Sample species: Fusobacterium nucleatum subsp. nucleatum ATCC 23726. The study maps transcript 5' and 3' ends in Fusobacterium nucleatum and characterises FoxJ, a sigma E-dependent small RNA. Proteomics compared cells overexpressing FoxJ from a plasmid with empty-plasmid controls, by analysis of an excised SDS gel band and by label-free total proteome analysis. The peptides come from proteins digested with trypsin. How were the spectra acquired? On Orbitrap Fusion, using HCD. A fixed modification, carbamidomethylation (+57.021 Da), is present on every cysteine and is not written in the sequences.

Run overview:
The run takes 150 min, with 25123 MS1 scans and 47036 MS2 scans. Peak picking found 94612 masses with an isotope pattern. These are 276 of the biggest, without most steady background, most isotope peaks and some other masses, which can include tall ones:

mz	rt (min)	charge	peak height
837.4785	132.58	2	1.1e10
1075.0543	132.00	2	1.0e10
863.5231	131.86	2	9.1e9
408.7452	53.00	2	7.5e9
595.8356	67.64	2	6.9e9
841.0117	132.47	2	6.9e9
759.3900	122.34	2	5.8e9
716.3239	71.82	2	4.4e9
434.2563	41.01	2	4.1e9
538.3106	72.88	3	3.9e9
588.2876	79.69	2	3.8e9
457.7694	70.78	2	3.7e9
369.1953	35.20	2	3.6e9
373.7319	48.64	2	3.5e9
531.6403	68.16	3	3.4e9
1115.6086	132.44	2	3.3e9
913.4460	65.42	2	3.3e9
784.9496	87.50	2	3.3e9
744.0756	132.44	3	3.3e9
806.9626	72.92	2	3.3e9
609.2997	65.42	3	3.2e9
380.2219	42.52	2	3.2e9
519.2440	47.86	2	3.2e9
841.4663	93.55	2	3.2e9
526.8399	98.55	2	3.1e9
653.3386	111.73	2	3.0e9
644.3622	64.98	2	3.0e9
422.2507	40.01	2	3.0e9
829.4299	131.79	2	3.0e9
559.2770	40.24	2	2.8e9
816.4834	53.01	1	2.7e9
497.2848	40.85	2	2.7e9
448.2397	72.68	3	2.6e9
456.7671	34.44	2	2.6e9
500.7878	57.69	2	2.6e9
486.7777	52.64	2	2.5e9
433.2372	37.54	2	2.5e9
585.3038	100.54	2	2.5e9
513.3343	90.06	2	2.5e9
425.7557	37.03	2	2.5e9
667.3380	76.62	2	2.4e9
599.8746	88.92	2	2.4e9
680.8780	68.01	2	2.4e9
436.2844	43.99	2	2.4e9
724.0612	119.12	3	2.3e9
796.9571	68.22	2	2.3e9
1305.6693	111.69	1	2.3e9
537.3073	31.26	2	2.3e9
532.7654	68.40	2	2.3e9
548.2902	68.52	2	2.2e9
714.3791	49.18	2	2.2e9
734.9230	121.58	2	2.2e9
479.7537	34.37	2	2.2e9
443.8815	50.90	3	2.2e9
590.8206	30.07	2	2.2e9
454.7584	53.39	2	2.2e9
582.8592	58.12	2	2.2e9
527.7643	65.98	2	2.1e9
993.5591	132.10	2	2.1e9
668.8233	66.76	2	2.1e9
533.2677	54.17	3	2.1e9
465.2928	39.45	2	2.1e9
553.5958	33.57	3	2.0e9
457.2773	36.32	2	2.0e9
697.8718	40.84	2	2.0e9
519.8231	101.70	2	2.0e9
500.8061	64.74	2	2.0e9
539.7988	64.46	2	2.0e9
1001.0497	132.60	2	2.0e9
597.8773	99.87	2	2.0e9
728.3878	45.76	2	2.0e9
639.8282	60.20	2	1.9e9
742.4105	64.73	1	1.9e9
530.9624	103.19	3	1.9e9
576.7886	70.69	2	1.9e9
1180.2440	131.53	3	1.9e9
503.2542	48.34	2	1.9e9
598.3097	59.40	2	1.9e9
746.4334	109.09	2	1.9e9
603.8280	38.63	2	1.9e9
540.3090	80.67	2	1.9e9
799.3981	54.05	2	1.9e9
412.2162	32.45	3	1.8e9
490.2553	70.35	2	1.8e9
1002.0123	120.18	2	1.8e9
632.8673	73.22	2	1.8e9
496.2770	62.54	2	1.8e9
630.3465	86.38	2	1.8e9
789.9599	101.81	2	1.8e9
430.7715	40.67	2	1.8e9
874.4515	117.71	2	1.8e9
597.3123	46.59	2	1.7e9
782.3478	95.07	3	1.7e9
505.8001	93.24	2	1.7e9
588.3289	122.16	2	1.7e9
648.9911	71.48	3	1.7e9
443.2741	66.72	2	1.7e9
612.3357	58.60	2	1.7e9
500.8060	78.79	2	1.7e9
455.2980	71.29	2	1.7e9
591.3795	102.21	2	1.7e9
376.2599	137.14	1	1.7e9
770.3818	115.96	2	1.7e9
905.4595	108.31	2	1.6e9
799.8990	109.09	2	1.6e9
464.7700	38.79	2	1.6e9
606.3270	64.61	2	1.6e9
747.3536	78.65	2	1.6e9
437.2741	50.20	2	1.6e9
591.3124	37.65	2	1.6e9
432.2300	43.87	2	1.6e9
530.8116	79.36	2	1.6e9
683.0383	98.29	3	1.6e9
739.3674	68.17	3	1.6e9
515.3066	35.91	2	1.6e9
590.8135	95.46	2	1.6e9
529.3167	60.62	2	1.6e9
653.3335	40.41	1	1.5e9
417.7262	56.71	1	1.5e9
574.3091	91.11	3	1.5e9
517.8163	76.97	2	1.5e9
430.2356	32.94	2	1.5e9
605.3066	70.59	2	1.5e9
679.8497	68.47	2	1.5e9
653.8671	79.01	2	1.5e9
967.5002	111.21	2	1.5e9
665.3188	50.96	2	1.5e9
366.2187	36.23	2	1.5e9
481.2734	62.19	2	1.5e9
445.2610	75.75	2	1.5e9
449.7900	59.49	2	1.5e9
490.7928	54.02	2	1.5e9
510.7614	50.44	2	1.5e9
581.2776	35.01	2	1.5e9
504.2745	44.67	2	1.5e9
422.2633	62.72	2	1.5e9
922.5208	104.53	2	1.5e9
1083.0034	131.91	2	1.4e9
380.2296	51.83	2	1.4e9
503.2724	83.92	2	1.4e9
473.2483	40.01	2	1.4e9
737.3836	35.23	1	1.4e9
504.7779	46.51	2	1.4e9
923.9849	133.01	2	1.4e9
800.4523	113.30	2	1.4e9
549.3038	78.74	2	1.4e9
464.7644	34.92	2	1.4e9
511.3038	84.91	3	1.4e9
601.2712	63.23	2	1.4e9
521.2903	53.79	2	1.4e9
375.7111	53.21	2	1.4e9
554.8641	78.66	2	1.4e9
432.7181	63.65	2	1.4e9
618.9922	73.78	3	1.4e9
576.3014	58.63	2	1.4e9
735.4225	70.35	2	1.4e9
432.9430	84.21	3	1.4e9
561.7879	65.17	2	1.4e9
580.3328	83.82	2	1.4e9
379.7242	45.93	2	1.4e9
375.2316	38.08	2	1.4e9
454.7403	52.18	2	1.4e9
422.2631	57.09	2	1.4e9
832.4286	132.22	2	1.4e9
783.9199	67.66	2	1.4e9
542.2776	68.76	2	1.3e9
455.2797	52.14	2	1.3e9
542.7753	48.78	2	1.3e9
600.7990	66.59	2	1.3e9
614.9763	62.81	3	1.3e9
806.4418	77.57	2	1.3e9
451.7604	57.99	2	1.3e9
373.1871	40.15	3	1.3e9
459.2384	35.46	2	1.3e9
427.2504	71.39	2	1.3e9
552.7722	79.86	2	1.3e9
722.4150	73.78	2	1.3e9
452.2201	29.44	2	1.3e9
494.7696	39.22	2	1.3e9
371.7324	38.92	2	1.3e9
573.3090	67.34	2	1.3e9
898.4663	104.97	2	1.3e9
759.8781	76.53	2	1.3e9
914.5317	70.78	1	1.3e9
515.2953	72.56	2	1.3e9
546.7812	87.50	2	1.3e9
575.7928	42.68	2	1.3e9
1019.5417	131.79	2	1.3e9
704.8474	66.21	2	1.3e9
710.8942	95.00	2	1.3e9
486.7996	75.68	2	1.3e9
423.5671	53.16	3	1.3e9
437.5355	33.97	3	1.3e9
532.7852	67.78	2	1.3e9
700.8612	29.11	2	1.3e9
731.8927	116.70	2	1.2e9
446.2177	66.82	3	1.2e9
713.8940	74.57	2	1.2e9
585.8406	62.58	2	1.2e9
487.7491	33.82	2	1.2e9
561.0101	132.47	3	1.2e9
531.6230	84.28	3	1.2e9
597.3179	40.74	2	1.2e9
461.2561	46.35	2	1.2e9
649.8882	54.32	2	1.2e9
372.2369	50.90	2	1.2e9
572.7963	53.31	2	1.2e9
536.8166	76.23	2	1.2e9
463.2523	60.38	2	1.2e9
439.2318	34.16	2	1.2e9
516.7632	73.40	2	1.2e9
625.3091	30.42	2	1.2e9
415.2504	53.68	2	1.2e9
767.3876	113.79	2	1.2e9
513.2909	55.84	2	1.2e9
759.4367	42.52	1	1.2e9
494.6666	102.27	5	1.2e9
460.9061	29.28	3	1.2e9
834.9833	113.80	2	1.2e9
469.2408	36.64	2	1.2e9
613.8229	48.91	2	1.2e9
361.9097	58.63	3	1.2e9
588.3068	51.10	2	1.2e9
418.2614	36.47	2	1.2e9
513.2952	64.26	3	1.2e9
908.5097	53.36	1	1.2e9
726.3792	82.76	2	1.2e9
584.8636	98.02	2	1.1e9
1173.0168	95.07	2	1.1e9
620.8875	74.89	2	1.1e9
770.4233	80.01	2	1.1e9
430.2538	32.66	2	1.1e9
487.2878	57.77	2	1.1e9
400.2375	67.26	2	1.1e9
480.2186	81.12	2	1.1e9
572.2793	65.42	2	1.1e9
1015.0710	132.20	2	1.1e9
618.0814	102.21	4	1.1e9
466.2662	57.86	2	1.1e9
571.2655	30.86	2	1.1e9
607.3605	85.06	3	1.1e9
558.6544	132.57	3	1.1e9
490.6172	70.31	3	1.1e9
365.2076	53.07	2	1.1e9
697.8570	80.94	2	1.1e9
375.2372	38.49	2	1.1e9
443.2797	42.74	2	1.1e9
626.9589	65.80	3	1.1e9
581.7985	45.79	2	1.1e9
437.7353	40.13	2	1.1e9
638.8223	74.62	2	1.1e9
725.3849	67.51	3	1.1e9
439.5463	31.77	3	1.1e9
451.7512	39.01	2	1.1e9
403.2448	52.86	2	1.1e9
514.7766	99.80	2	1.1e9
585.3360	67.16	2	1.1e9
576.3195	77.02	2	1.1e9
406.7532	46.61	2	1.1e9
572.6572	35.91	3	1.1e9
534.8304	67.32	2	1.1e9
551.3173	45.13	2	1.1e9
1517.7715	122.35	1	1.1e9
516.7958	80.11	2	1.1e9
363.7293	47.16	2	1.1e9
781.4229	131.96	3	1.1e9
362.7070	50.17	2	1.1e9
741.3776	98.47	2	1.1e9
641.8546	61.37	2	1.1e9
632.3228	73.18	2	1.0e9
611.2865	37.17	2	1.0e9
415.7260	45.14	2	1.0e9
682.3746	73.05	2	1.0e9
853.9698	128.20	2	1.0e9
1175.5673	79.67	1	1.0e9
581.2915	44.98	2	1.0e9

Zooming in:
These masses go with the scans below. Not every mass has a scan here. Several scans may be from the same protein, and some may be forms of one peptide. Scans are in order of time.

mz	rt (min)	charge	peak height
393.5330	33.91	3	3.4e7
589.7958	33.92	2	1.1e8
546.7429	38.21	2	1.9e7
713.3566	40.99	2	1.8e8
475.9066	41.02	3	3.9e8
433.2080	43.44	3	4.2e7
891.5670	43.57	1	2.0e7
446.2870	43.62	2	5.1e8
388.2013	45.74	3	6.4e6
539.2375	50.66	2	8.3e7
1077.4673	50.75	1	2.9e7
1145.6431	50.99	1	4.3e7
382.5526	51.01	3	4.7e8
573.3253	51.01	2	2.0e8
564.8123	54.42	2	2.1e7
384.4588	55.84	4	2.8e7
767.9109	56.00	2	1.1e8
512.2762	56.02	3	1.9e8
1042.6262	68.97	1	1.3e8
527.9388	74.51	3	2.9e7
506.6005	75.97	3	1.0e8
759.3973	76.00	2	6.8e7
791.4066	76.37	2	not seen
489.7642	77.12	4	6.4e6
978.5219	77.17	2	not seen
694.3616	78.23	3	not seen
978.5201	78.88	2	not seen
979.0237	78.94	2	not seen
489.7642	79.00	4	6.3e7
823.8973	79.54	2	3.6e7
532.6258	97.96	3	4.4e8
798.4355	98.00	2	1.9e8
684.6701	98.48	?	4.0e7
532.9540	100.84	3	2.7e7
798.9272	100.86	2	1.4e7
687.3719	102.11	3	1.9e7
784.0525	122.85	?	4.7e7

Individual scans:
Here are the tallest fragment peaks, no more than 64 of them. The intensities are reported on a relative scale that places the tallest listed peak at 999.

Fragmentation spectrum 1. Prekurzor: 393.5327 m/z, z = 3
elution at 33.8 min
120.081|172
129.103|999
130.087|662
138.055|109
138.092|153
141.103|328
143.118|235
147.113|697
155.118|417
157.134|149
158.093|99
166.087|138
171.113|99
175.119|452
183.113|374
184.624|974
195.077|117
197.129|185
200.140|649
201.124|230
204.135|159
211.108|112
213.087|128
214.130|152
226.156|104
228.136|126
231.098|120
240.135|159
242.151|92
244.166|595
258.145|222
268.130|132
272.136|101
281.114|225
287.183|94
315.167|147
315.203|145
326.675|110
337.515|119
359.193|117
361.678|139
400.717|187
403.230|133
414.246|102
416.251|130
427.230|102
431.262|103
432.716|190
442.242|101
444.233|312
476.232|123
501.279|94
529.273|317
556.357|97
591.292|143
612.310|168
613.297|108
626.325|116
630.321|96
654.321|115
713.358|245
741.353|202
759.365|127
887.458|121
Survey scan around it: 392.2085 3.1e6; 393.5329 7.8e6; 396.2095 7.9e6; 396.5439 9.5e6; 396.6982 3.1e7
Suggested sequence: NLSGIRDM(ox)EK (prob. 0.90)
Source protein: Small ribosomal subunit protein uS2 (rpsB, Q8RIH7)
Fragment ions: 129.103: y(1)-H2O+ | 130.087: y(1)-NH3+ | 147.113: y(1)+ | 200.140: a(2)+ | 211.108: b(2)-NH3+ | 228.136: b(2)+ | 258.145: y(2)-H2O+ | 315.167: b(3)+ | 359.193: y(3)-CH4SO+ | 400.717: y(7)-CH4SO++ | 414.246: internal SGIR | 432.716: y(7)++ | 442.242: internal GIRD | 444.233: y(8)-CH4SO++ | 476.232: y(8)++ | 630.321: y(5)-CH4SO+ | 887.458: y(8)-CH4SO+

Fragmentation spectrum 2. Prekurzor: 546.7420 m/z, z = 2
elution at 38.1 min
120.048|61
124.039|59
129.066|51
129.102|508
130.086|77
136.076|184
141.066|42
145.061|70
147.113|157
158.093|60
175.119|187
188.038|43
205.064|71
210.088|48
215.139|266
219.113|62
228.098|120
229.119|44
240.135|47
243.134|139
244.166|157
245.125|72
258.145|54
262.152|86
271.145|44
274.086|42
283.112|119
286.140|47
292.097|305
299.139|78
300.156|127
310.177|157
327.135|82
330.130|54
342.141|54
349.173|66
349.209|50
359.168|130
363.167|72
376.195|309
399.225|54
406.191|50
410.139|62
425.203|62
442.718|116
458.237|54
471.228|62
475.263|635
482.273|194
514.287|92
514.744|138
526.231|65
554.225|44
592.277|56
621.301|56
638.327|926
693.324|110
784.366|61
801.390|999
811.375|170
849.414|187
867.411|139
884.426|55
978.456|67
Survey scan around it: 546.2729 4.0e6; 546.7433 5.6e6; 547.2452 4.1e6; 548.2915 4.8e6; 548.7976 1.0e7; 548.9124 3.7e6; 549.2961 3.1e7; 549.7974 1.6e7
Suggested sequence: SGM(ox)YYVNSR (prob. 0.99)
Source protein: Small ribosomal subunit protein uS2 (rpsB, Q8RIH7)
Fragment ions: 136.076: imm. Y | 145.061: b(2)+ | 158.093: y(1)-NH3+ | 175.119: y(1)+ | 205.064: internal GM(ox) | 228.098: b(3)-CH4SO+ | 245.125: y(2)-NH3+ | 262.152: y(2)+ | 274.086: b(3)-H2O+ | 292.097: b(3)+ | 299.139: internal YY-CO | 327.135: internal YY | 359.168: y(3)-NH3+ | 376.195: y(3)+ | 458.237: y(4)-NH3+ | 475.263: y(4)+ | 514.744: prec-CH4SO++ | 554.225: b(5)-CH4SO+ | 621.301: y(5)-NH3+ | 638.327: y(5)+ | 784.366: y(6)-NH3+ | 801.390: y(6)+ | 884.426: y(7)-CH4SO+
Apparently also in the isolation window: IEGVTCSTPK [z=2] - 147.113: y(1)+ | 243.134: b(2)+ | 244.166: y(2)+ | 300.156: b(3)+ | 399.225: b(4)+ | 592.277: y(5)+ | 693.324: y(6)+ | 849.414: y(8)+ | 978.456: y(9)+

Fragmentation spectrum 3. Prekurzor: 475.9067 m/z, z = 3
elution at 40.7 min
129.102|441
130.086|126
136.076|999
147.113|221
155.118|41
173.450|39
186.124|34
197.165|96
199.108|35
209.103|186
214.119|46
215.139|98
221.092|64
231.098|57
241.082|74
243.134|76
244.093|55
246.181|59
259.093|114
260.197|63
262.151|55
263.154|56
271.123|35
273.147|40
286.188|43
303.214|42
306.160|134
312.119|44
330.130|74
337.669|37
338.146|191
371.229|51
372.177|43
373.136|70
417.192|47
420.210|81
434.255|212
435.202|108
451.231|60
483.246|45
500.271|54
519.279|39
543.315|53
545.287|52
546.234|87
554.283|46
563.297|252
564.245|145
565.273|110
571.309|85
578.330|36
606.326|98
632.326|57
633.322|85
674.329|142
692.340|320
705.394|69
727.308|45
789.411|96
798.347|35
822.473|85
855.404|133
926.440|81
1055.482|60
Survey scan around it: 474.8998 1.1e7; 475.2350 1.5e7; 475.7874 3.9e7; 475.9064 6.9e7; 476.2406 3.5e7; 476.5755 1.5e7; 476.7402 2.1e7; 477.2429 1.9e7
Suggested sequence: KIEEAYEEMRK (prob. 0.99)
Source protein: Small ribosomal subunit protein uS2 (rpsB, Q8RIH7)
Fragment ions: 129.102: y(1)-H2O+ | 130.086: y(1)-NH3+ | 136.076: imm. Y | 147.113: y(1)+ | 215.139: internal IE-CO | 231.098: internal EE-CO | 241.082: internal EE-H2O | 243.134: internal IE | 259.093: internal EE | 273.147: y(4)-H2O++ | 286.188: y(2)-NH3+ | 303.214: y(2)+ | 312.119: internal EEA-H2O | 330.130: internal EEA | 337.669: y(5)-H2O++ | 371.229: b(3)+ | 372.177: internal IEE | 417.192: internal EMR | 434.255: y(3)+ | 483.246: b(4)-NH3+ | 500.271: b(4)+ | 543.315: a(5)+ | 545.287: y(4)-H2O+ | 546.234: internal EEMR | 554.283: b(5)-NH3+ | 563.297: y(4)+ | 571.309: b(5)+ | 674.329: y(5)-H2O+ | 692.340: y(5)+ | 855.404: y(6)+ | 926.440: y(7)+ | 1055.482: y(8)+
Apparently also in the isolation window: AHEINPENEEIK [z=3] - 209.103: b(2)+ | 260.197: y(2)+ | 338.146: b(3)+ | 451.231: b(4)+ | 565.273: b(5)+ | 632.326: y(5)+

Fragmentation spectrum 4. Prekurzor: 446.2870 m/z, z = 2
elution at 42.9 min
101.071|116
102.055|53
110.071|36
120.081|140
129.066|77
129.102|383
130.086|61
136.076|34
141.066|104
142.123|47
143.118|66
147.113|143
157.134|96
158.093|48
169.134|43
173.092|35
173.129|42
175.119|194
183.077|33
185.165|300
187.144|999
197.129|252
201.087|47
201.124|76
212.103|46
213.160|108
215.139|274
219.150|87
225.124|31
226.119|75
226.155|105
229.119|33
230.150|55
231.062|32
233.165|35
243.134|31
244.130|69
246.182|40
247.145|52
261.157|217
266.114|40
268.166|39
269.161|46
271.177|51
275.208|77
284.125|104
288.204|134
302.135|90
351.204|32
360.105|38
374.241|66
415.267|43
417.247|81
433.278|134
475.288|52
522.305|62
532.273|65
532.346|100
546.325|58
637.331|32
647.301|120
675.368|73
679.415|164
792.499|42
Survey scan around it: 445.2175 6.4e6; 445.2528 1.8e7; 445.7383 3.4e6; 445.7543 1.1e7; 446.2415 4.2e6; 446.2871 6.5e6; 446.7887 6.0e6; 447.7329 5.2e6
Suggested sequence: VLFVGTKK (prob. 0.99)
Source protein: Small ribosomal subunit protein uS2 (rpsB, Q8RIH7)
Fragment ions: 120.081: imm. F | 129.102: y(1)-H2O+ | 130.086: y(1)-NH3+ | 147.113: y(1)+ | 185.165: a(2)+ | 213.160: b(2)+ | 275.208: y(2)+ | 415.267: y(4)-H2O+ | 417.247: internal LFVG | 433.278: y(4)+ | 532.346: y(5)+ | 679.415: y(6)+ | 792.499: y(7)+
Apparently also in the isolation window: TLEATLNK [z=2] - 215.139: b(2)+ | 261.157: y(2)+ | 374.241: y(3)+ | 475.288: y(4)+ | 546.325: y(5)+ | 675.368: y(6)+

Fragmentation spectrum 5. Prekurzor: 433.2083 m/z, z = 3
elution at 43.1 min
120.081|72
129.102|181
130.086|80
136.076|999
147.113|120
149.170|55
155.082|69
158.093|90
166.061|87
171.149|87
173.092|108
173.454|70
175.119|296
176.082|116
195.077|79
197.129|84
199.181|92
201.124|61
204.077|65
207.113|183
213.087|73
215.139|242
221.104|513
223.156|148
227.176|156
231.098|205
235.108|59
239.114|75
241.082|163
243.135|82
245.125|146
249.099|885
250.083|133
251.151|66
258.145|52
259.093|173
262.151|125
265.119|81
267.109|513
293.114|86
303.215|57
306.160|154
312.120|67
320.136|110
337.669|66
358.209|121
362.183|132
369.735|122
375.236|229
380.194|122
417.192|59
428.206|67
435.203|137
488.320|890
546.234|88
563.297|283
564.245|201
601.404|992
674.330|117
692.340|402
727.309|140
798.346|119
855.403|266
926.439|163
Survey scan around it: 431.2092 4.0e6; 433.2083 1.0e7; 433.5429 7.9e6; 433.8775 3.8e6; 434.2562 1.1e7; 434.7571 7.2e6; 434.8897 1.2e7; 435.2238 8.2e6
Compared with scan 3, this peptide measures about 128.10 Da lighter. Shared peaks include scan 3's y(1)+, y(2)+, y(4)+, y(5)+, y(6)+ and y(7)+. Shifted by that mass: scan 3's b(3)+ to 243.135 (b(2)+ here).
Suggested sequence: IEEAYEEMRK (prob. 0.80); else KIEEAYEEMR (prob. 0.20)
The evidence is split between these peptides.
Source protein: Small ribosomal subunit protein uS2 (rpsB, Q8RIH7), if the peptide is right
Fragment ions, taking the likeliest candidate: 129.102: y(1)-H2O+ | 130.086: y(1)-NH3+ | 136.076: imm. Y | 147.113: y(1)+ | 215.139: a(2)+ | 243.135: b(2)+ | 303.215: y(2)+ | 337.669: y(5)-H2O++ | 417.192: internal EMR | 428.206: y(6)++ | 546.234: internal EEMR | 563.297: y(4)+ | 674.330: y(5)-H2O+ | 692.340: y(5)+ | 855.403: y(6)+ | 926.439: y(7)+

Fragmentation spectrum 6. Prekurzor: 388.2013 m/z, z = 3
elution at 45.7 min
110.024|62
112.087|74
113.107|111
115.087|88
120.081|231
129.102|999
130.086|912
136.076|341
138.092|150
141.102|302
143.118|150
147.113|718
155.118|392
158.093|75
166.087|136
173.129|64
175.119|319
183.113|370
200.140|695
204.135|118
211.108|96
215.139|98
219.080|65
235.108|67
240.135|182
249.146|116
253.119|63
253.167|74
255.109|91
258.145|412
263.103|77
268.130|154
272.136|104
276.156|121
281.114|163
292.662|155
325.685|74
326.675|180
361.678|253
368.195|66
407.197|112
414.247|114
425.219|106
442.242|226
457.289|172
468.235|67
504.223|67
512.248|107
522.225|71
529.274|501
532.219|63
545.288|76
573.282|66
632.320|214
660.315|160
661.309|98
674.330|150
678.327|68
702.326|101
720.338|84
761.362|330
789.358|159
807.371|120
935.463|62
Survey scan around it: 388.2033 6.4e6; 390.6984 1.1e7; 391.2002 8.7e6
Suggested sequence: NLSGIRDMEK (prob. 0.99)
Source protein: Small ribosomal subunit protein uS2 (rpsB, Q8RIH7)
Fragment ions: 112.087: imm. R-NH3 | 129.102: y(1)-H2O+ | 130.086: y(1)-NH3+ | 147.113: y(1)+ | 200.140: a(2)+ | 211.108: b(2)-NH3+ | 258.145: y(2)-H2O+ | 276.156: y(2)+ | 407.197: y(3)+ | 414.247: internal SGIR | 442.242: internal GIRD | 468.235: y(8)++ | 522.225: y(4)+ | 532.219: internal RDME | 660.315: y(5)-H2O+ | 678.327: y(5)+ | 935.463: y(8)+

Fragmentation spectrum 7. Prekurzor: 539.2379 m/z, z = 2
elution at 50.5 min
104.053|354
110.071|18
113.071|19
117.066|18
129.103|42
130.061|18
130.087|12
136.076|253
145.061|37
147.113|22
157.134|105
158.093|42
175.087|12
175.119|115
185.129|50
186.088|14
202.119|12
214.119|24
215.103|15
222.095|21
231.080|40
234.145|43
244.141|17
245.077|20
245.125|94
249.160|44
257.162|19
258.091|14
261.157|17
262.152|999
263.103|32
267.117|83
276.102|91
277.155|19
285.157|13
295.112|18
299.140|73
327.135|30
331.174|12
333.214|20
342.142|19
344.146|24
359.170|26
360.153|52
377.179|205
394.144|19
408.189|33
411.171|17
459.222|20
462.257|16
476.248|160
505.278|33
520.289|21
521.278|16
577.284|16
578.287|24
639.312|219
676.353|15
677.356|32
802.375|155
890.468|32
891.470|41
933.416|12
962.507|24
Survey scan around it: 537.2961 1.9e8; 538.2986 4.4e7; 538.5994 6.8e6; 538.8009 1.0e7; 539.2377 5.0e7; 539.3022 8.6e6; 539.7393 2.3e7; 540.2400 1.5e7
Relative to scan 2, the neutral mass is about 15.01 Da lighter. The peaks in common include scan 2's b(2)+, y(1)+ and y(2)+.
Suggested sequence: SGMYYVN(deam)SR (prob. 0.99)
Source protein: Small ribosomal subunit protein uS2 (rpsB, Q8RIH7)
Fragment ions: 104.053: imm. M | 117.066: a(2)+ | 136.076: imm. Y | 145.061: b(2)+ | 158.093: y(1)-NH3+ | 175.119: y(1)+ | 215.103: internal VN(deam) | 244.141: y(2)-H2O+ | 245.125: y(2)-NH3+ | 258.091: b(3)-H2O+ | 262.152: y(2)+ | 267.117: internal MY-CO | 276.102: b(3)+ | 295.112: internal MY | 299.140: internal YY-CO | 327.135: internal YY | 359.170: y(3)-H2O+ | 360.153: y(3)-NH3+ | 377.179: y(3)+ | 459.222: y(4)-NH3+ | 476.248: y(4)+ | 639.312: y(5)+ | 802.375: y(6)+ | 933.416: y(7)+

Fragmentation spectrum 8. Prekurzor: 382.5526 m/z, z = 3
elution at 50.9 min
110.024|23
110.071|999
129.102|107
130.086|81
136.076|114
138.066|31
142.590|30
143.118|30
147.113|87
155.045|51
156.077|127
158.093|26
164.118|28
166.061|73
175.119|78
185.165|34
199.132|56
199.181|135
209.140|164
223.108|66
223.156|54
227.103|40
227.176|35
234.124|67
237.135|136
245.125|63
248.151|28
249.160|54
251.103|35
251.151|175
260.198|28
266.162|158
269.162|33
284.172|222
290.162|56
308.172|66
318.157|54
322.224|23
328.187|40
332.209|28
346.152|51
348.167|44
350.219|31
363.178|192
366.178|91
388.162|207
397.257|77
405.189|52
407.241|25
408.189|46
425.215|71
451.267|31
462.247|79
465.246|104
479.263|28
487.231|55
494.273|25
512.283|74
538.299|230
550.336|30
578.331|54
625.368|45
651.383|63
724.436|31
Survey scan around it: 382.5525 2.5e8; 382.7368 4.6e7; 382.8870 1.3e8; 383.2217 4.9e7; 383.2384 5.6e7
Suggested sequence: NGIHVIDLHK (prob. 0.99)
Source protein: Small ribosomal subunit protein uS2 (rpsB, Q8RIH7)
Fragment ions: 110.071: imm. H | 129.102: y(1)-H2O+ | 130.086: y(1)-NH3+ | 142.590: y(2)++ | 147.113: y(1)+ | 155.045: b(2)-NH3+ | 199.132: y(3)++ | 266.162: y(2)-H2O+ | 284.172: y(2)+ | 308.172: internal GIH | 328.187: internal VID | 350.219: internal IHV | 366.178: internal DLH | 397.257: y(3)+ | 405.189: b(4)-NH3+ | 407.241: internal GIHV | 465.246: internal HVID | 479.263: internal IDLH | 494.273: y(4)-H2O+ | 512.283: y(4)+ | 625.368: y(5)+ | 724.436: y(6)+

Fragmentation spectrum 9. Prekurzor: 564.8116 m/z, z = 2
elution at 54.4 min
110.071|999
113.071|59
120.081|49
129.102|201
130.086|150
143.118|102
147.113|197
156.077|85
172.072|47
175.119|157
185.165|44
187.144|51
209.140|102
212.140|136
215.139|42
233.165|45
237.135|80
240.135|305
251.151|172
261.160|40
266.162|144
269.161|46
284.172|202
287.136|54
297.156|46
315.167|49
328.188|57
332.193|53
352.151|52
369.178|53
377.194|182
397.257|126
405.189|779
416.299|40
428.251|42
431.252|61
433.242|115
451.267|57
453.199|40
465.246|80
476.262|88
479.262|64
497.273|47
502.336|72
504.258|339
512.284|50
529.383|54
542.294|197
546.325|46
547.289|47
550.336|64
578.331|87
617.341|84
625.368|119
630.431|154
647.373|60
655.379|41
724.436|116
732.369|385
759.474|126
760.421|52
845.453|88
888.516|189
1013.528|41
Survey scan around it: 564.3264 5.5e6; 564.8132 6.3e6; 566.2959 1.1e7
Compared with scan 8, the neutral mass is about 17.03 Da lighter. Recurring here: that scan's y(1)+, y(2)+, y(3)+, y(4)+, y(5)+ and y(6)+.
Suggested sequence: N(-nh3)GIHVIDLHK (prob. 0.60); else other (prob. 0.40)
Source protein: Small ribosomal subunit protein uS2 (rpsB, Q8RIH7), if the peptide is right
Fragment ions: 110.071: imm. H | 129.102: y(1)-H2O+ | 130.086: y(1)-NH3+ | 147.113: y(1)+ | 209.140: internal HV-CO | 237.135: internal HV | 240.135: a(3)+ | 251.151: internal IH | 266.162: y(2)-H2O+ | 284.172: y(2)+ | 328.188: internal VID | 377.194: a(4)+ | 397.257: y(3)+ | 405.189: b(4)+ | 431.252: y(7)++ | 465.246: internal HVID | 476.262: a(5)+ | 479.262: internal IDLH | 504.258: b(5)+ | 512.284: y(4)+ | 617.341: b(6)+ | 625.368: y(5)+ | 724.436: y(6)+ | 732.369: b(7)+ | 845.453: b(8)+

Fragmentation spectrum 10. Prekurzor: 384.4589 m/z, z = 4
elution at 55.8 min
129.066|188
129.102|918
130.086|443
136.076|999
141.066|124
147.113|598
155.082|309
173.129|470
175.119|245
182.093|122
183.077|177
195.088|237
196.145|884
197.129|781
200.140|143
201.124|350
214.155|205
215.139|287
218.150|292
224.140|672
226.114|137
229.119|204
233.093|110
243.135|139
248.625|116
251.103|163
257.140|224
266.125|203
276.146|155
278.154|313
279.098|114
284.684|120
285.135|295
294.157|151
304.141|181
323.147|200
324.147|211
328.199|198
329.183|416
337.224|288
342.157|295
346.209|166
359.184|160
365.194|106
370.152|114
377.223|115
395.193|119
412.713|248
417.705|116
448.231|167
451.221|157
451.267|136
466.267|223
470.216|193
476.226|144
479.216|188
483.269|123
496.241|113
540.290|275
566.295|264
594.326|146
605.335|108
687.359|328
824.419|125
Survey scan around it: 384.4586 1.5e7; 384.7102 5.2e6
Suggested sequence: QLLEAGVHFGHQAK (prob. 0.99)
Source protein: Small ribosomal subunit protein uS2 (rpsB, Q8RIH7)
Fragment ions: 129.102: y(1)-H2O+ | 130.086: y(1)-NH3+ | 147.113: y(1)+ | 200.140: y(2)-H2O+ | 201.124: y(2)-NH3+ | 214.155: a(2)+ | 218.150: y(2)+ | 224.140: b(2)-H2O+ | 294.157: internal GVH | 323.147: internal GHQ | 328.199: y(3)-H2O+ | 329.183: y(3)-NH3+ | 337.224: b(3)-H2O+ | 342.157: internal HFG | 346.209: y(3)+ | 365.194: internal AGVH | 412.713: y(7)++ | 466.267: b(4)-H2O+ | 470.216: internal FGHQ | 479.216: internal HFGH | 483.269: y(4)+ | 540.290: y(5)+ | 594.326: b(6)-H2O+ | 687.359: y(6)+ | 824.419: y(7)+

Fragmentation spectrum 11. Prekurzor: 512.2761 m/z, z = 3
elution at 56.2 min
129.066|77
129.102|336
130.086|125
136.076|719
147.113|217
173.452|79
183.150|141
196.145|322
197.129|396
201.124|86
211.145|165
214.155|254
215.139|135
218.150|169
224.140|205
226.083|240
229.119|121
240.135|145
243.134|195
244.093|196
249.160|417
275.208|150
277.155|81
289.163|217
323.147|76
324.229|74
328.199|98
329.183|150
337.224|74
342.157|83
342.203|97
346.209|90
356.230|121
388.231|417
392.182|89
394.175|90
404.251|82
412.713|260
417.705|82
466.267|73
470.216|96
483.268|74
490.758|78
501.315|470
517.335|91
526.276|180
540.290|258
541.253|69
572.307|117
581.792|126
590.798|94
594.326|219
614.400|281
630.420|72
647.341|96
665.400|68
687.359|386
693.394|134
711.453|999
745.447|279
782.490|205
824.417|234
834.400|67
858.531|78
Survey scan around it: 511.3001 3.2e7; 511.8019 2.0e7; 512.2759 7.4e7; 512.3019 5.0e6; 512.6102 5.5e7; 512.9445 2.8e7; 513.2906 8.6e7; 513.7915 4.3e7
The same neutral mass as scan 10, in a different charge state and at about the same time. The peaks in common include scan 10's y(1)+, y(2)+, y(3)+, y(4)+, y(5)+, y(6)+, y(7)+ and y(7)++.
Suggested sequence: QLLEAGVHFGHQAK (prob. 0.99)
Source protein: Small ribosomal subunit protein uS2 (rpsB, Q8RIH7)
Fragment ions: 129.102: y(1)-H2O+ | 130.086: y(1)-NH3+ | 147.113: y(1)+ | 201.124: y(2)-NH3+ | 214.155: a(2)+ | 218.150: y(2)+ | 224.140: b(2)-H2O+ | 323.147: internal GHQ | 328.199: y(3)-H2O+ | 329.183: y(3)-NH3+ | 337.224: b(3)-H2O+ | 342.157: internal HFG | 346.209: y(3)+ | 412.713: y(7)++ | 466.267: b(4)-H2O+ | 470.216: internal FGHQ | 483.268: y(4)+ | 490.758: y(9)++ | 526.276: y(10)++ | 540.290: y(5)+ | 581.792: y(11)-H2O++ | 590.798: y(11)++ | 594.326: b(6)-H2O+ | 647.341: y(12)++ | 687.359: y(6)+ | 693.394: b(7)-H2O+ | 824.417: y(7)+

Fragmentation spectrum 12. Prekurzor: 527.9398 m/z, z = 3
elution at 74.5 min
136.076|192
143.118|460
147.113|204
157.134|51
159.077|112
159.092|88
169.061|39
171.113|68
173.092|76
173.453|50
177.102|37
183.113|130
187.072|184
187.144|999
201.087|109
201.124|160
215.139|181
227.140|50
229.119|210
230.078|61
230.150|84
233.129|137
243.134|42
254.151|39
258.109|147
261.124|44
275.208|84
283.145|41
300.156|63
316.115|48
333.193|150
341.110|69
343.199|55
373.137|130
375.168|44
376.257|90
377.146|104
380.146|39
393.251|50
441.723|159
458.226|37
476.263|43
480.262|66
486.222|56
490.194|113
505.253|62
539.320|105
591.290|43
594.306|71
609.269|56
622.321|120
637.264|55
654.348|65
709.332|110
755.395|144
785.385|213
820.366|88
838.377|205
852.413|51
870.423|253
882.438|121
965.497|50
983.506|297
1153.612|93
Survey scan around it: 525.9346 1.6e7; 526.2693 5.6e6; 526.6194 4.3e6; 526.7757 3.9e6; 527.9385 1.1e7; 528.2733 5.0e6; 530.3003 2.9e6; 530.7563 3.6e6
Suggested sequence: LDAEGILDTDYTKK (prob. 0.99)
Source protein: Small ribosomal subunit protein uS2 (rpsB, Q8RIH7)
Fragment ions: 136.076: imm. Y | 147.113: y(1)+ | 201.124: a(2)+ | 229.119: b(2)+ | 258.109: internal AEG | 275.208: y(2)+ | 300.156: b(3)+ | 316.115: internal DAE | 373.137: internal DAEG | 376.257: y(3)+ | 380.146: internal TDY | 458.226: a(5)+ | 486.222: b(5)+ | 539.320: y(4)+ | 654.348: y(5)+ | 755.395: y(6)+ | 852.413: y(7)-H2O+ | 870.423: y(7)+ | 965.497: y(8)-H2O+ | 983.506: y(8)+ | 1153.612: y(10)+

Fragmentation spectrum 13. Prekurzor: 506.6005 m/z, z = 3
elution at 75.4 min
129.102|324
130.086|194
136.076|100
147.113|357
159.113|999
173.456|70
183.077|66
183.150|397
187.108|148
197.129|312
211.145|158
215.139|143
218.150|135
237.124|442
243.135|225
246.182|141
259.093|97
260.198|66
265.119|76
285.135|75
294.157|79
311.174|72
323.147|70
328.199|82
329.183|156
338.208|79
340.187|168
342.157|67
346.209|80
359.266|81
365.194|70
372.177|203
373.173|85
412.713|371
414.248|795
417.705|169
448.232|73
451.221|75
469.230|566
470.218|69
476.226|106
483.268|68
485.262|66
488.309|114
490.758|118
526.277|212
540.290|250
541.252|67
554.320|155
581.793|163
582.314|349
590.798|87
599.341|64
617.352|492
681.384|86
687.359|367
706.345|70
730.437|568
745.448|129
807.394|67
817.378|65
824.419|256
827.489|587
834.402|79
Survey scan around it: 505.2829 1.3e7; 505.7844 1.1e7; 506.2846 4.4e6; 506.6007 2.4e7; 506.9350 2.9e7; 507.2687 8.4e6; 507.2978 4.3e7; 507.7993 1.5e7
Relative to scan 11, the neutral mass is about 17.03 Da lighter. Recurring here: that scan's y(4)+, y(5)+, y(6)+, y(7)+, y(7)++, y(9)++, y(10)++ and y(11)++.
Suggested sequence: (pyro)-QLLEAGVHFGHQAK (prob. 0.99)
Source protein: Small ribosomal subunit protein uS2 (rpsB, Q8RIH7)
Fragment ions: 129.102: y(1)-H2O+ | 130.086: y(1)-NH3+ | 147.113: y(1)+ | 197.129: a(2)+ | 218.150: y(2)+ | 294.157: internal GVH | 323.147: internal GHQ | 328.199: y(3)-H2O+ | 329.183: y(3)-NH3+ | 338.208: b(3)+ | 342.157: internal HFG | 346.209: y(3)+ | 365.194: internal AGVH | 412.713: y(7)++ | 470.218: internal FGHQ | 483.268: y(4)+ | 490.758: y(9)++ | 526.277: y(10)++ | 540.290: y(5)+ | 581.793: y(11)-H2O++ | 590.798: y(11)++ | 687.359: y(6)+ | 807.394: y(7)-NH3+ | 824.419: y(7)+
Apparently also in the isolation window: SVPLEEIVK [z=2] - 187.108: b(2)+ | 246.182: y(2)+ | 359.266: y(3)+ | 488.309: y(4)+ | 617.352: y(5)+ | 730.437: y(6)+ | 827.489: y(7)+

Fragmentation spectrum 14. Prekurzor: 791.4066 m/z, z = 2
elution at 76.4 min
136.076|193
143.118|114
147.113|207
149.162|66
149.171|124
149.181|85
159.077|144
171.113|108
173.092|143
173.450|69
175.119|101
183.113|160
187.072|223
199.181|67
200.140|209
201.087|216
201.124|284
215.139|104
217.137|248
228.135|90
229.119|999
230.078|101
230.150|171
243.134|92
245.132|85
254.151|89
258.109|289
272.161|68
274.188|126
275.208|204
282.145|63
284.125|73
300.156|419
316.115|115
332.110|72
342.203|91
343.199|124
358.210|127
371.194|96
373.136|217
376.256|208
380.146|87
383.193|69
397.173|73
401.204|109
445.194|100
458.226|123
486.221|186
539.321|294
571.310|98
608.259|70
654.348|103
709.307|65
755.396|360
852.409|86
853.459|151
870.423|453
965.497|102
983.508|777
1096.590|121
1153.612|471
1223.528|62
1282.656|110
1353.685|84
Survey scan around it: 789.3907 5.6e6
Same neutral mass as scan 12, in a different charge state, but 2 min later. The peaks in common include that scan's y(2)+, y(3)+, y(4)+, y(5)+, y(6)+, y(7)+, y(8)+ and y(10)+.
Suggested sequence: LDAEGILDTDYTKK (prob. 0.99)
Source protein: Small ribosomal subunit protein uS2 (rpsB, Q8RIH7)
Fragment ions: 136.076: imm. Y | 143.118: internal GI-CO | 147.113: y(1)+ | 159.077: internal DA-CO | 171.113: internal GI | 173.092: internal AE-CO | 187.072: internal DA | 201.087: internal AE | 201.124: a(2)+ | 229.119: b(2)+ | 230.150: internal TK | 258.109: internal AEG | 272.161: a(3)+ | 275.208: y(2)+ | 282.145: b(3)-H2O+ | 300.156: b(3)+ | 316.115: internal DAE | 332.110: internal DTD | 342.203: internal ILD | 371.194: internal AEGI | 373.136: internal DAEG | 376.256: y(3)+ | 380.146: internal TDY | 445.194: internal LDTD | 458.226: a(5)+ | 486.221: b(5)+ | 539.321: y(4)+ | 654.348: y(5)+ | 755.396: y(6)+ | 852.409: y(7)-H2O+ | 870.423: y(7)+ | 965.497: y(8)-H2O+ | 983.508: y(8)+ | 1096.590: y(9)+ | 1153.612: y(10)+ | 1282.656: y(11)+ | 1353.685: y(12)+

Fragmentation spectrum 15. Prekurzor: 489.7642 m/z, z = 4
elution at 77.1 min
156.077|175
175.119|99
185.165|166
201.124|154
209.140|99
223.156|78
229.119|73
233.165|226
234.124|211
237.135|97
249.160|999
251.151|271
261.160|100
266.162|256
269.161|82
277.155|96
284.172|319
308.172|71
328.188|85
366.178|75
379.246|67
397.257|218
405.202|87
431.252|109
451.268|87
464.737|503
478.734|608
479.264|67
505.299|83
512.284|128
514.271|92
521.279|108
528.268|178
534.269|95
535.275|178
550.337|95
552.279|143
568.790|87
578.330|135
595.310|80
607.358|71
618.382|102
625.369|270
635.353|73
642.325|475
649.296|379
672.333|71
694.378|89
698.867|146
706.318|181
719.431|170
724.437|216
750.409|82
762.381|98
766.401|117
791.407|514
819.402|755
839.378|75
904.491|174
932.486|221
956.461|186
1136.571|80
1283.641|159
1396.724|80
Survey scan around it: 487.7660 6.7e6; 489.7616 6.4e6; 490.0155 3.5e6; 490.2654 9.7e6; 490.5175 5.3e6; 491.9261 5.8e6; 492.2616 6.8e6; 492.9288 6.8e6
Compared with scan 8, this peptide measures about 810.39 Da heavier. Recurring here: scan 8's y(2)+, y(3)+, y(4)+, y(5)+ and y(6)+.
Suggested sequence: YIFTERN(deam)GIHVIDLHK (prob. 0.80); else other (prob. 0.20)
Source protein: Small ribosomal subunit protein uS2 (rpsB, Q8RIH7), if the peptide is right
Fragment ions: 249.160: a(2)+ | 266.162: y(2)-H2O+ | 277.155: b(2)+ | 284.172: y(2)+ | 308.172: internal GIH | 328.188: internal VID | 366.178: internal DLH | 379.246: y(3)-H2O+ | 397.257: y(3)+ | 431.252: y(7)++ | 479.264: internal IDLH | 512.284: y(4)+ | 534.269: internal FTER | 607.358: y(5)-H2O+ | 625.369: y(5)+ | 724.437: y(6)+

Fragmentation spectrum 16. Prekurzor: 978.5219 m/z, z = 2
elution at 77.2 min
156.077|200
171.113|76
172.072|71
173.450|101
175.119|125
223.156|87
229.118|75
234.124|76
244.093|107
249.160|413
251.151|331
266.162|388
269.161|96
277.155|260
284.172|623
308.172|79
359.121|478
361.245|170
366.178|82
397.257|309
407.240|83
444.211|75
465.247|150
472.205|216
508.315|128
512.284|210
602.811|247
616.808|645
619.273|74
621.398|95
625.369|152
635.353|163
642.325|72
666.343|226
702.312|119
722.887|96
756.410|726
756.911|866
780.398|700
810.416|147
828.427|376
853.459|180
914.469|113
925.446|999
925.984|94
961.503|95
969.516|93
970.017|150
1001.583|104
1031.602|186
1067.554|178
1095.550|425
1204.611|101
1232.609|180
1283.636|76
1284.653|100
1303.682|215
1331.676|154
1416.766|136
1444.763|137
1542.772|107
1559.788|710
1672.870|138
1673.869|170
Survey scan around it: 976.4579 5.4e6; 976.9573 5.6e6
Compared with scan 8, the neutral mass is about 810.39 Da heavier. Shared peaks include that scan's y(2)+, y(3)+, y(4)+ and y(5)+.
Suggested sequence: YIFTERN(deam)GIHVIDLHK (prob. 0.99)
Source protein: Small ribosomal subunit protein uS2 (rpsB, Q8RIH7)
Fragment ions: 171.113: internal GI | 223.156: internal IH-CO | 229.118: internal ID | 249.160: a(2)+ | 251.151: internal IH | 266.162: y(2)-H2O+ | 277.155: b(2)+ | 284.172: y(2)+ | 308.172: internal GIH | 366.178: internal DLH | 397.257: y(3)+ | 407.240: internal GIHV | 465.247: internal HVID | 512.284: y(4)+ | 616.808: b(10)++ | 625.369: y(5)+ | 666.343: b(11)++ | 722.887: b(12)++ | 780.398: b(13)++ | 810.416: b(6)+ | 828.427: b(14)-NH3++ | 925.446: b(7)+ | 969.516: prec-H2O++ | 970.017: prec-NH3++ | 1031.602: y(9)+ | 1067.554: a(9)+ | 1095.550: b(9)+ | 1204.611: a(10)+ | 1232.609: b(10)+ | 1303.682: a(11)+ | 1331.676: b(11)+ | 1416.766: a(12)+ | 1444.763: b(12)+ | 1542.772: b(13)-NH3+ | 1559.788: b(13)+ | 1672.870: b(14)+ | 1673.869: b(14)+ isotope

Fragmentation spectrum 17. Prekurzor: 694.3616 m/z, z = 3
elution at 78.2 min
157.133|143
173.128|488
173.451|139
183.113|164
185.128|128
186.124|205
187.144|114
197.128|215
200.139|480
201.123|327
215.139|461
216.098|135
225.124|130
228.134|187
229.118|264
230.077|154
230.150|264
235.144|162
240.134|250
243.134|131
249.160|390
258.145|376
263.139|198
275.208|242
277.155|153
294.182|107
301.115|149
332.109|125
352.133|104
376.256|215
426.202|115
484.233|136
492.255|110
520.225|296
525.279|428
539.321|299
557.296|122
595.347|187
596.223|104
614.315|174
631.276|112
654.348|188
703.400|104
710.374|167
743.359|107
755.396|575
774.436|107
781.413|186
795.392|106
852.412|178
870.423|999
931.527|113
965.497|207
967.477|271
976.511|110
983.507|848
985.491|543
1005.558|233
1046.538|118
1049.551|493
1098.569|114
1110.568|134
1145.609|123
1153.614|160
Against scan 14, the neutral mass is about 499.26 Da heavier. The peaks in common include that scan's y(2)+, y(3)+, y(4)+, y(5)+, y(6)+, y(7)+, y(8)+ and y(10)+. Moved by the same mass: that scan's b(5)+ to 985.491 (b(9)+ here).
Suggested sequence: ELEKLDAEGILDTDYTKK (prob. 0.99)
Source protein: Small ribosomal subunit protein uS2 (rpsB, Q8RIH7)
Fragment ions: 201.123: internal LD-CO | 215.139: a(2)+ | 225.124: b(2)-H2O+ | 229.118: internal LD | 230.150: internal TK | 240.134: internal EK-H2O | 243.134: b(2)+ | 258.145: internal EK | 275.208: y(2)+ | 332.109: internal DTD | 376.256: y(3)+ | 492.255: y(8)++ | 539.321: y(4)+ | 595.347: b(5)-H2O+ | 654.348: y(5)+ | 710.374: b(6)-H2O+ | 755.396: y(6)+ | 781.413: b(7)-H2O+ | 852.412: y(7)-H2O+ | 870.423: y(7)+ | 965.497: y(8)-H2O+ | 967.477: b(9)-H2O+ | 976.511: y(17)++ | 983.507: y(8)+ | 985.491: b(9)+ | 1098.569: b(10)+ | 1153.614: y(10)+

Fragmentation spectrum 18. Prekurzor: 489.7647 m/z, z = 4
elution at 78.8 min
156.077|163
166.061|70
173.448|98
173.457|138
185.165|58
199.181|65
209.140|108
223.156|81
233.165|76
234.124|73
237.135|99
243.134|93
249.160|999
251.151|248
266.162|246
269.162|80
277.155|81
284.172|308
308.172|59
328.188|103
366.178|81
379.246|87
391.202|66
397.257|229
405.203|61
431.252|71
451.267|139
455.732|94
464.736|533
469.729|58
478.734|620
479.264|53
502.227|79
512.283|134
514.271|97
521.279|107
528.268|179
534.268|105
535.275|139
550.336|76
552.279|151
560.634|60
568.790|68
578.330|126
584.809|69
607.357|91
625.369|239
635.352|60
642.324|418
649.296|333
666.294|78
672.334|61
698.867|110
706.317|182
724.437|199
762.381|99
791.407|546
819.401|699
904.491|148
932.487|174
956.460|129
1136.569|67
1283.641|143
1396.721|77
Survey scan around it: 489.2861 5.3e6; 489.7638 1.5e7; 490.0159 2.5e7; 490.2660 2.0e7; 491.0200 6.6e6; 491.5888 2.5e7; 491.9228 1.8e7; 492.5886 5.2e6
The same neutral mass as scan 16, at another charge, but 2 min later. Recurring here: scan 16's b(2)+, y(2)+, y(3)+, y(4)+ and y(5)+.
Suggested sequence: YIFTERN(deam)GIHVIDLHK (prob. 0.80); else other (prob. 0.20)
Source protein: Small ribosomal subunit protein uS2 (rpsB, Q8RIH7), if the peptide is right
Fragment ions: 249.160: a(2)+ | 266.162: y(2)-H2O+ | 277.155: b(2)+ | 284.172: y(2)+ | 308.172: internal GIH | 328.188: internal VID | 366.178: internal DLH | 379.246: y(3)-H2O+ | 397.257: y(3)+ | 431.252: y(7)++ | 479.264: internal IDLH | 502.227: internal TERN(deam) | 512.283: y(4)+ | 534.268: internal FTER | 560.634: y(14)+++ | 607.357: y(5)-H2O+ | 625.369: y(5)+ | 724.437: y(6)+

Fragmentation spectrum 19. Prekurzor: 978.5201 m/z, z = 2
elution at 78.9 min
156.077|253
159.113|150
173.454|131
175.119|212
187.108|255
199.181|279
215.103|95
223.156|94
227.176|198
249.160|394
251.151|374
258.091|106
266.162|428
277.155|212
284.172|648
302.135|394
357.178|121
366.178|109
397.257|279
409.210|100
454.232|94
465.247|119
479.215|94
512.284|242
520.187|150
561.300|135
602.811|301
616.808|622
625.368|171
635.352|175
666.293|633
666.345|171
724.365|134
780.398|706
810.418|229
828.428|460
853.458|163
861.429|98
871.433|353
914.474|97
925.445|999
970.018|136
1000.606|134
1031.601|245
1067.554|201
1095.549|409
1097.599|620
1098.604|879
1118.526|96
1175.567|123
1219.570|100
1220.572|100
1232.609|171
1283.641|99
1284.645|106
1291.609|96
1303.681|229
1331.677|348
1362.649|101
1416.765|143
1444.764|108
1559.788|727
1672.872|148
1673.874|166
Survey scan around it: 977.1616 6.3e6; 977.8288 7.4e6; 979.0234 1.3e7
The same precursor as scan 16, but 2 min later. Recurring here: scan 16's b(13)+, b(13)++, b(14)+, y(2)+, y(3)+, y(4)+, y(5)+ and y(9)+.
Suggested sequence: YIFTERN(deam)GIHVIDLHK (prob. 0.99)
Source protein: Small ribosomal subunit protein uS2 (rpsB, Q8RIH7)
Fragment ions: 223.156: internal IH-CO | 249.160: a(2)+ | 251.151: internal IH | 266.162: y(2)-H2O+ | 277.155: b(2)+ | 284.172: y(2)+ | 366.178: internal DLH | 397.257: y(3)+ | 465.247: internal HVID | 512.284: y(4)+ | 616.808: b(10)++ | 625.368: y(5)+ | 666.345: b(11)++ | 780.398: b(13)++ | 810.418: b(6)+ | 828.428: b(14)-NH3++ | 925.445: b(7)+ | 970.018: prec-NH3++ | 1031.601: y(9)+ | 1067.554: a(9)+ | 1095.549: b(9)+ | 1232.609: b(10)+ | 1303.681: a(11)+ | 1331.677: b(11)+ | 1416.765: a(12)+ | 1444.764: b(12)+ | 1559.788: b(13)+ | 1672.872: b(14)+ | 1673.874: b(14)+ isotope

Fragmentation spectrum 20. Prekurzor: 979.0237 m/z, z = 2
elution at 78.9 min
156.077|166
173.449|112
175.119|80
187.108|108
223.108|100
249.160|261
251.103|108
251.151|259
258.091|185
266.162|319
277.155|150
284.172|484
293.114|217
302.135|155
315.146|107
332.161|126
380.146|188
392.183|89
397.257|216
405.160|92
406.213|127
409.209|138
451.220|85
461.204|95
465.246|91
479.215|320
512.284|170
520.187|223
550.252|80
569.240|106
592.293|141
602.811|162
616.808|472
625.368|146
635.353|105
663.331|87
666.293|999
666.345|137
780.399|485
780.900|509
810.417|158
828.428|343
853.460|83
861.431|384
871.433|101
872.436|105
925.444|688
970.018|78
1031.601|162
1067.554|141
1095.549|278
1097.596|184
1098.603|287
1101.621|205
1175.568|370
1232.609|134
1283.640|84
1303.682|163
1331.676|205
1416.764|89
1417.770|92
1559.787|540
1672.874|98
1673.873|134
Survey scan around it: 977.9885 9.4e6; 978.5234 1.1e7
Suggested sequence: YIFTERN(deam)GIHVIDLHK at M+1 (prob. 0.80); else other (prob. 0.20)
Source protein: Small ribosomal subunit protein uS2 (rpsB, Q8RIH7), if the peptide is right
Fragment ions: 249.160: a(2)+ | 251.151: internal IH | 266.162: y(2)-H2O+ | 277.155: b(2)+ | 284.172: y(2)+ | 397.257: y(3)+ | 406.213: b(3)-H2O+ | 465.246: internal HVID | 512.284: y(4)+ | 616.808: b(10)++ | 625.368: y(5)+ | 666.345: b(11)++ | 780.399: b(13)++ | 780.900: b(13)++ isotope | 810.417: b(6)+ | 828.428: b(14)-NH3++ | 925.444: b(7)+ | 970.018: prec-NH3++ | 1031.601: y(9)+ | 1067.554: a(9)+ | 1095.549: b(9)+ | 1232.609: b(10)+ | 1303.682: a(11)+ | 1331.676: b(11)+ | 1559.787: b(13)+ | 1672.874: b(14)+ | 1673.873: b(14)+ isotope

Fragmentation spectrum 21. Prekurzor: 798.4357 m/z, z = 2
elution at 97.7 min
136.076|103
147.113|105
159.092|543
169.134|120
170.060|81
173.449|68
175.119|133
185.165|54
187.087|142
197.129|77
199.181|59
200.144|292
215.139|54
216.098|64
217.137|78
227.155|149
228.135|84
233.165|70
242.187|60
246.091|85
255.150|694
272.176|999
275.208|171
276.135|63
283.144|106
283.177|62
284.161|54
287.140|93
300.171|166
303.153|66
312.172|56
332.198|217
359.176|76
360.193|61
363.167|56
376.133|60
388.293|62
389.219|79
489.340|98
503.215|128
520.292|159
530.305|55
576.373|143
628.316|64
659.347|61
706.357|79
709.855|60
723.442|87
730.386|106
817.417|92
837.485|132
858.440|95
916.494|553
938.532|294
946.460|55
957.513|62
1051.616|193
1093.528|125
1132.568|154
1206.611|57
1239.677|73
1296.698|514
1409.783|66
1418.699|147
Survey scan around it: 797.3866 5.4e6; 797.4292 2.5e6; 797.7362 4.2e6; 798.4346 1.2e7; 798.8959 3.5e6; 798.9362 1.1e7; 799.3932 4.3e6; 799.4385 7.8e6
Suggested sequence: WLGGMLTNFSTIKK (prob. 0.99)
Source protein: Small ribosomal subunit protein uS2 (rpsB, Q8RIH7)
Fragment ions: 147.113: y(1)+ | 159.092: imm. W | 228.135: internal LGG | 246.091: internal GGM | 272.176: a(2)+ | 275.208: y(2)+ | 300.171: b(2)+ | 359.176: internal LGGM | 363.167: internal TNF | 388.293: y(3)+ | 489.340: y(4)+ | 576.373: y(5)+ | 723.442: y(6)+ | 837.485: y(7)+ | 938.532: y(8)+ | 1051.616: y(9)+ | 1239.677: y(11)+ | 1296.698: y(12)+ | 1409.783: y(13)+

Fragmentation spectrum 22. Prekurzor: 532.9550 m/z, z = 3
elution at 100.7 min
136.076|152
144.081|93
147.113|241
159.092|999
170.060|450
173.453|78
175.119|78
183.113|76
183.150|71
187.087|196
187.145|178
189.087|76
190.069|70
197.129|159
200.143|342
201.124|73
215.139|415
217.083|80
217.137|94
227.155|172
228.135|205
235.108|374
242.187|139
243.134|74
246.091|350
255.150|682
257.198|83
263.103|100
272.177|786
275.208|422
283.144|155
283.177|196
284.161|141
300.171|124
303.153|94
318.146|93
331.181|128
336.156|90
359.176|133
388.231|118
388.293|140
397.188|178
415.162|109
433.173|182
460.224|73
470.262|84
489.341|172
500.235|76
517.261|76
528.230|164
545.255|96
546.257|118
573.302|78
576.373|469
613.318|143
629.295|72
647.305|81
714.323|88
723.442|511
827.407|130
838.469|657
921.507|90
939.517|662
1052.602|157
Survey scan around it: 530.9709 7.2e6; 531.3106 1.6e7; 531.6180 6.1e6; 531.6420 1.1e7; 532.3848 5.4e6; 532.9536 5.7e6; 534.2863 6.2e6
Against scan 21, this peptide measures about 0.99 Da heavier. Shared peaks include scan 21's b(2)+, y(1)+, y(2)+, y(3)+, y(4)+, y(5)+ and y(6)+. Shifted by that mass: scan 21's y(7)+ to 838.469, y(8)+ to 939.517, y(9)+ to 1052.602.
Suggested sequence: WLGGMLTN(deam)FSTIKK (prob. 0.99)
Source protein: Small ribosomal subunit protein uS2 (rpsB, Q8RIH7)
Fragment ions: 147.113: y(1)+ | 159.092: imm. W | 187.145: internal LT-CO | 189.087: internal ST | 197.129: internal LT-H2O | 215.139: internal LT | 217.083: internal TN(deam) | 228.135: internal LGG | 235.108: internal FS | 242.187: internal IK | 246.091: internal GGM | 257.198: y(2)-H2O+ | 263.103: internal N(deam)F | 272.177: a(2)+ | 275.208: y(2)+ | 300.171: b(2)+ | 318.146: internal FST-H2O | 336.156: internal FST | 359.176: internal LGGM | 388.293: y(3)+ | 470.262: y(8)++ | 489.341: y(4)+ | 517.261: a(5)+ | 545.255: b(5)+ | 576.373: y(5)+ | 723.442: y(6)+ | 838.469: y(7)+ | 921.507: y(8)-H2O+ | 939.517: y(8)+ | 1052.602: y(9)+

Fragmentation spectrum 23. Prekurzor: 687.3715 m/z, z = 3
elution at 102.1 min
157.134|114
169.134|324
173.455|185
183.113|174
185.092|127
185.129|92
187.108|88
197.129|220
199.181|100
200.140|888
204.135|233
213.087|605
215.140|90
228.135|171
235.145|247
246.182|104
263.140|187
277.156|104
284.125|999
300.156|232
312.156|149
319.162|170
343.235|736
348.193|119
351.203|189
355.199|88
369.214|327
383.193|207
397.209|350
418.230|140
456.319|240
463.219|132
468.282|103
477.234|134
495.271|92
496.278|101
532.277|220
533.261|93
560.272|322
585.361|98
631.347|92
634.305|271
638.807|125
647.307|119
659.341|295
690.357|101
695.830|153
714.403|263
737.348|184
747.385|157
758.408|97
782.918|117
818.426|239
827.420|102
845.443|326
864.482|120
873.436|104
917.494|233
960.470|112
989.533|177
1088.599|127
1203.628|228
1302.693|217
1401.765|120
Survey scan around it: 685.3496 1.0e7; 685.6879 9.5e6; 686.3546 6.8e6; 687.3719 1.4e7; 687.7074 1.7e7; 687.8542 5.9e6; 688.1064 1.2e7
Suggested sequence: VPDAIYVVDVKM(ox)EELPVK (prob. 0.99)
Source protein: Small ribosomal subunit protein uS2 (rpsB, Q8RIH7)
Fragment ions: 169.134: a(2)+ | 197.129: b(2)+ | 246.182: y(2)+ | 284.125: internal PDA | 300.156: internal DAI | 312.156: b(3)+ | 343.235: y(3)+ | 348.193: internal AIY | 355.199: a(4)+ | 383.193: b(4)+ | 397.209: internal PDAI | 456.319: y(4)+ | 463.219: internal DAIY | 468.282: a(5)+ | 477.234: internal YVVD | 495.271: y(8)++ | 496.278: b(5)+ | 560.272: internal PDAIY | 585.361: y(5)+ | 631.347: a(6)+ | 659.341: b(6)+ | 714.403: y(6)+ | 758.408: b(7)+ | 782.918: y(13)++ | 989.533: y(8)+ | 1088.599: y(9)+ | 1203.628: y(10)+ | 1302.693: y(11)+ | 1401.765: y(12)+

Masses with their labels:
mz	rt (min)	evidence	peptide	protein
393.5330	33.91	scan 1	NLSGIRDM(ox)EK	rpsB
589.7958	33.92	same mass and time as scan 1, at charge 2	NLSGIRDM(ox)EK	rpsB
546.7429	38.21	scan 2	SGM(ox)YYVNSR	rpsB
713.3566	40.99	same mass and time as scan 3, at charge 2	KIEEAYEEMRK	rpsB
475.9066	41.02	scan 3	KIEEAYEEMRK	rpsB
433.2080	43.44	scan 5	IEEAYEEMRK (uncertain)	rpsB, if the peptide is right
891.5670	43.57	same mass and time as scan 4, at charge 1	VLFVGTKK	rpsB
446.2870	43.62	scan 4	VLFVGTKK	rpsB
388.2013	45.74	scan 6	NLSGIRDMEK	rpsB
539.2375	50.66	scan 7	SGMYYVN(deam)SR	rpsB
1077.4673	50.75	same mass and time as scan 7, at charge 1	SGMYYVN(deam)SR	rpsB
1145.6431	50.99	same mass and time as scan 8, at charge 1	NGIHVIDLHK	rpsB
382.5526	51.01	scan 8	NGIHVIDLHK	rpsB
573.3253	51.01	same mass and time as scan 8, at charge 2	NGIHVIDLHK	rpsB
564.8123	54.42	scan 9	N(-nh3)GIHVIDLHK (uncertain)	rpsB, if the peptide is right
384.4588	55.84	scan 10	QLLEAGVHFGHQAK	rpsB
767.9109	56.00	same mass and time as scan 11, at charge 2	QLLEAGVHFGHQAK	rpsB
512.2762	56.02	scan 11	QLLEAGVHFGHQAK	rpsB
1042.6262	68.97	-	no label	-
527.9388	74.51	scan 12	LDAEGILDTDYTKK	rpsB
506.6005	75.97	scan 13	(pyro)-QLLEAGVHFGHQAK	rpsB
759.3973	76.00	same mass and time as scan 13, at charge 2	(pyro)-QLLEAGVHFGHQAK	rpsB
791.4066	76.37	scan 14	LDAEGILDTDYTKK	rpsB
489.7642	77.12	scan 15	YIFTERN(deam)GIHVIDLHK (uncertain)	rpsB, if the peptide is right
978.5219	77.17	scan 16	YIFTERN(deam)GIHVIDLHK	rpsB
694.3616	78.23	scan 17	ELEKLDAEGILDTDYTKK	rpsB
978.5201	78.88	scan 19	YIFTERN(deam)GIHVIDLHK	rpsB
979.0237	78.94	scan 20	YIFTERN(deam)GIHVIDLHK at M+1 (uncertain)	rpsB, if the peptide is right
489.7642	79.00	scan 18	YIFTERN(deam)GIHVIDLHK (uncertain)	rpsB, if the peptide is right
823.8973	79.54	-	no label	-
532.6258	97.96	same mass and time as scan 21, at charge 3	WLGGMLTNFSTIKK	rpsB
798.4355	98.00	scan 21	WLGGMLTNFSTIKK	rpsB
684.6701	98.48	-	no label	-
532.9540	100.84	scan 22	WLGGMLTN(deam)FSTIKK	rpsB
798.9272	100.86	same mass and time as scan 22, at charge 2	WLGGMLTN(deam)FSTIKK	rpsB
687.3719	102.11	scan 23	VPDAIYVVDVKM(ox)EELPVK	rpsB
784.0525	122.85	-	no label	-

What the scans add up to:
- Scans 1, 2, 3, 4, 6, 7, 8, 10, 11, 12, 13, 14, 16, 17, 19, 21, 22 and 23: 11 peptides of Small ribosomal subunit protein uS2 (rpsB, Q8RIH7). These scans cover residues 8-21, 30-45, 49-59, 67-74, 87-109, 116-133 and 148-175 of its 247 residues. Scans 5, 9, 15, 18 and 20 may belong here too.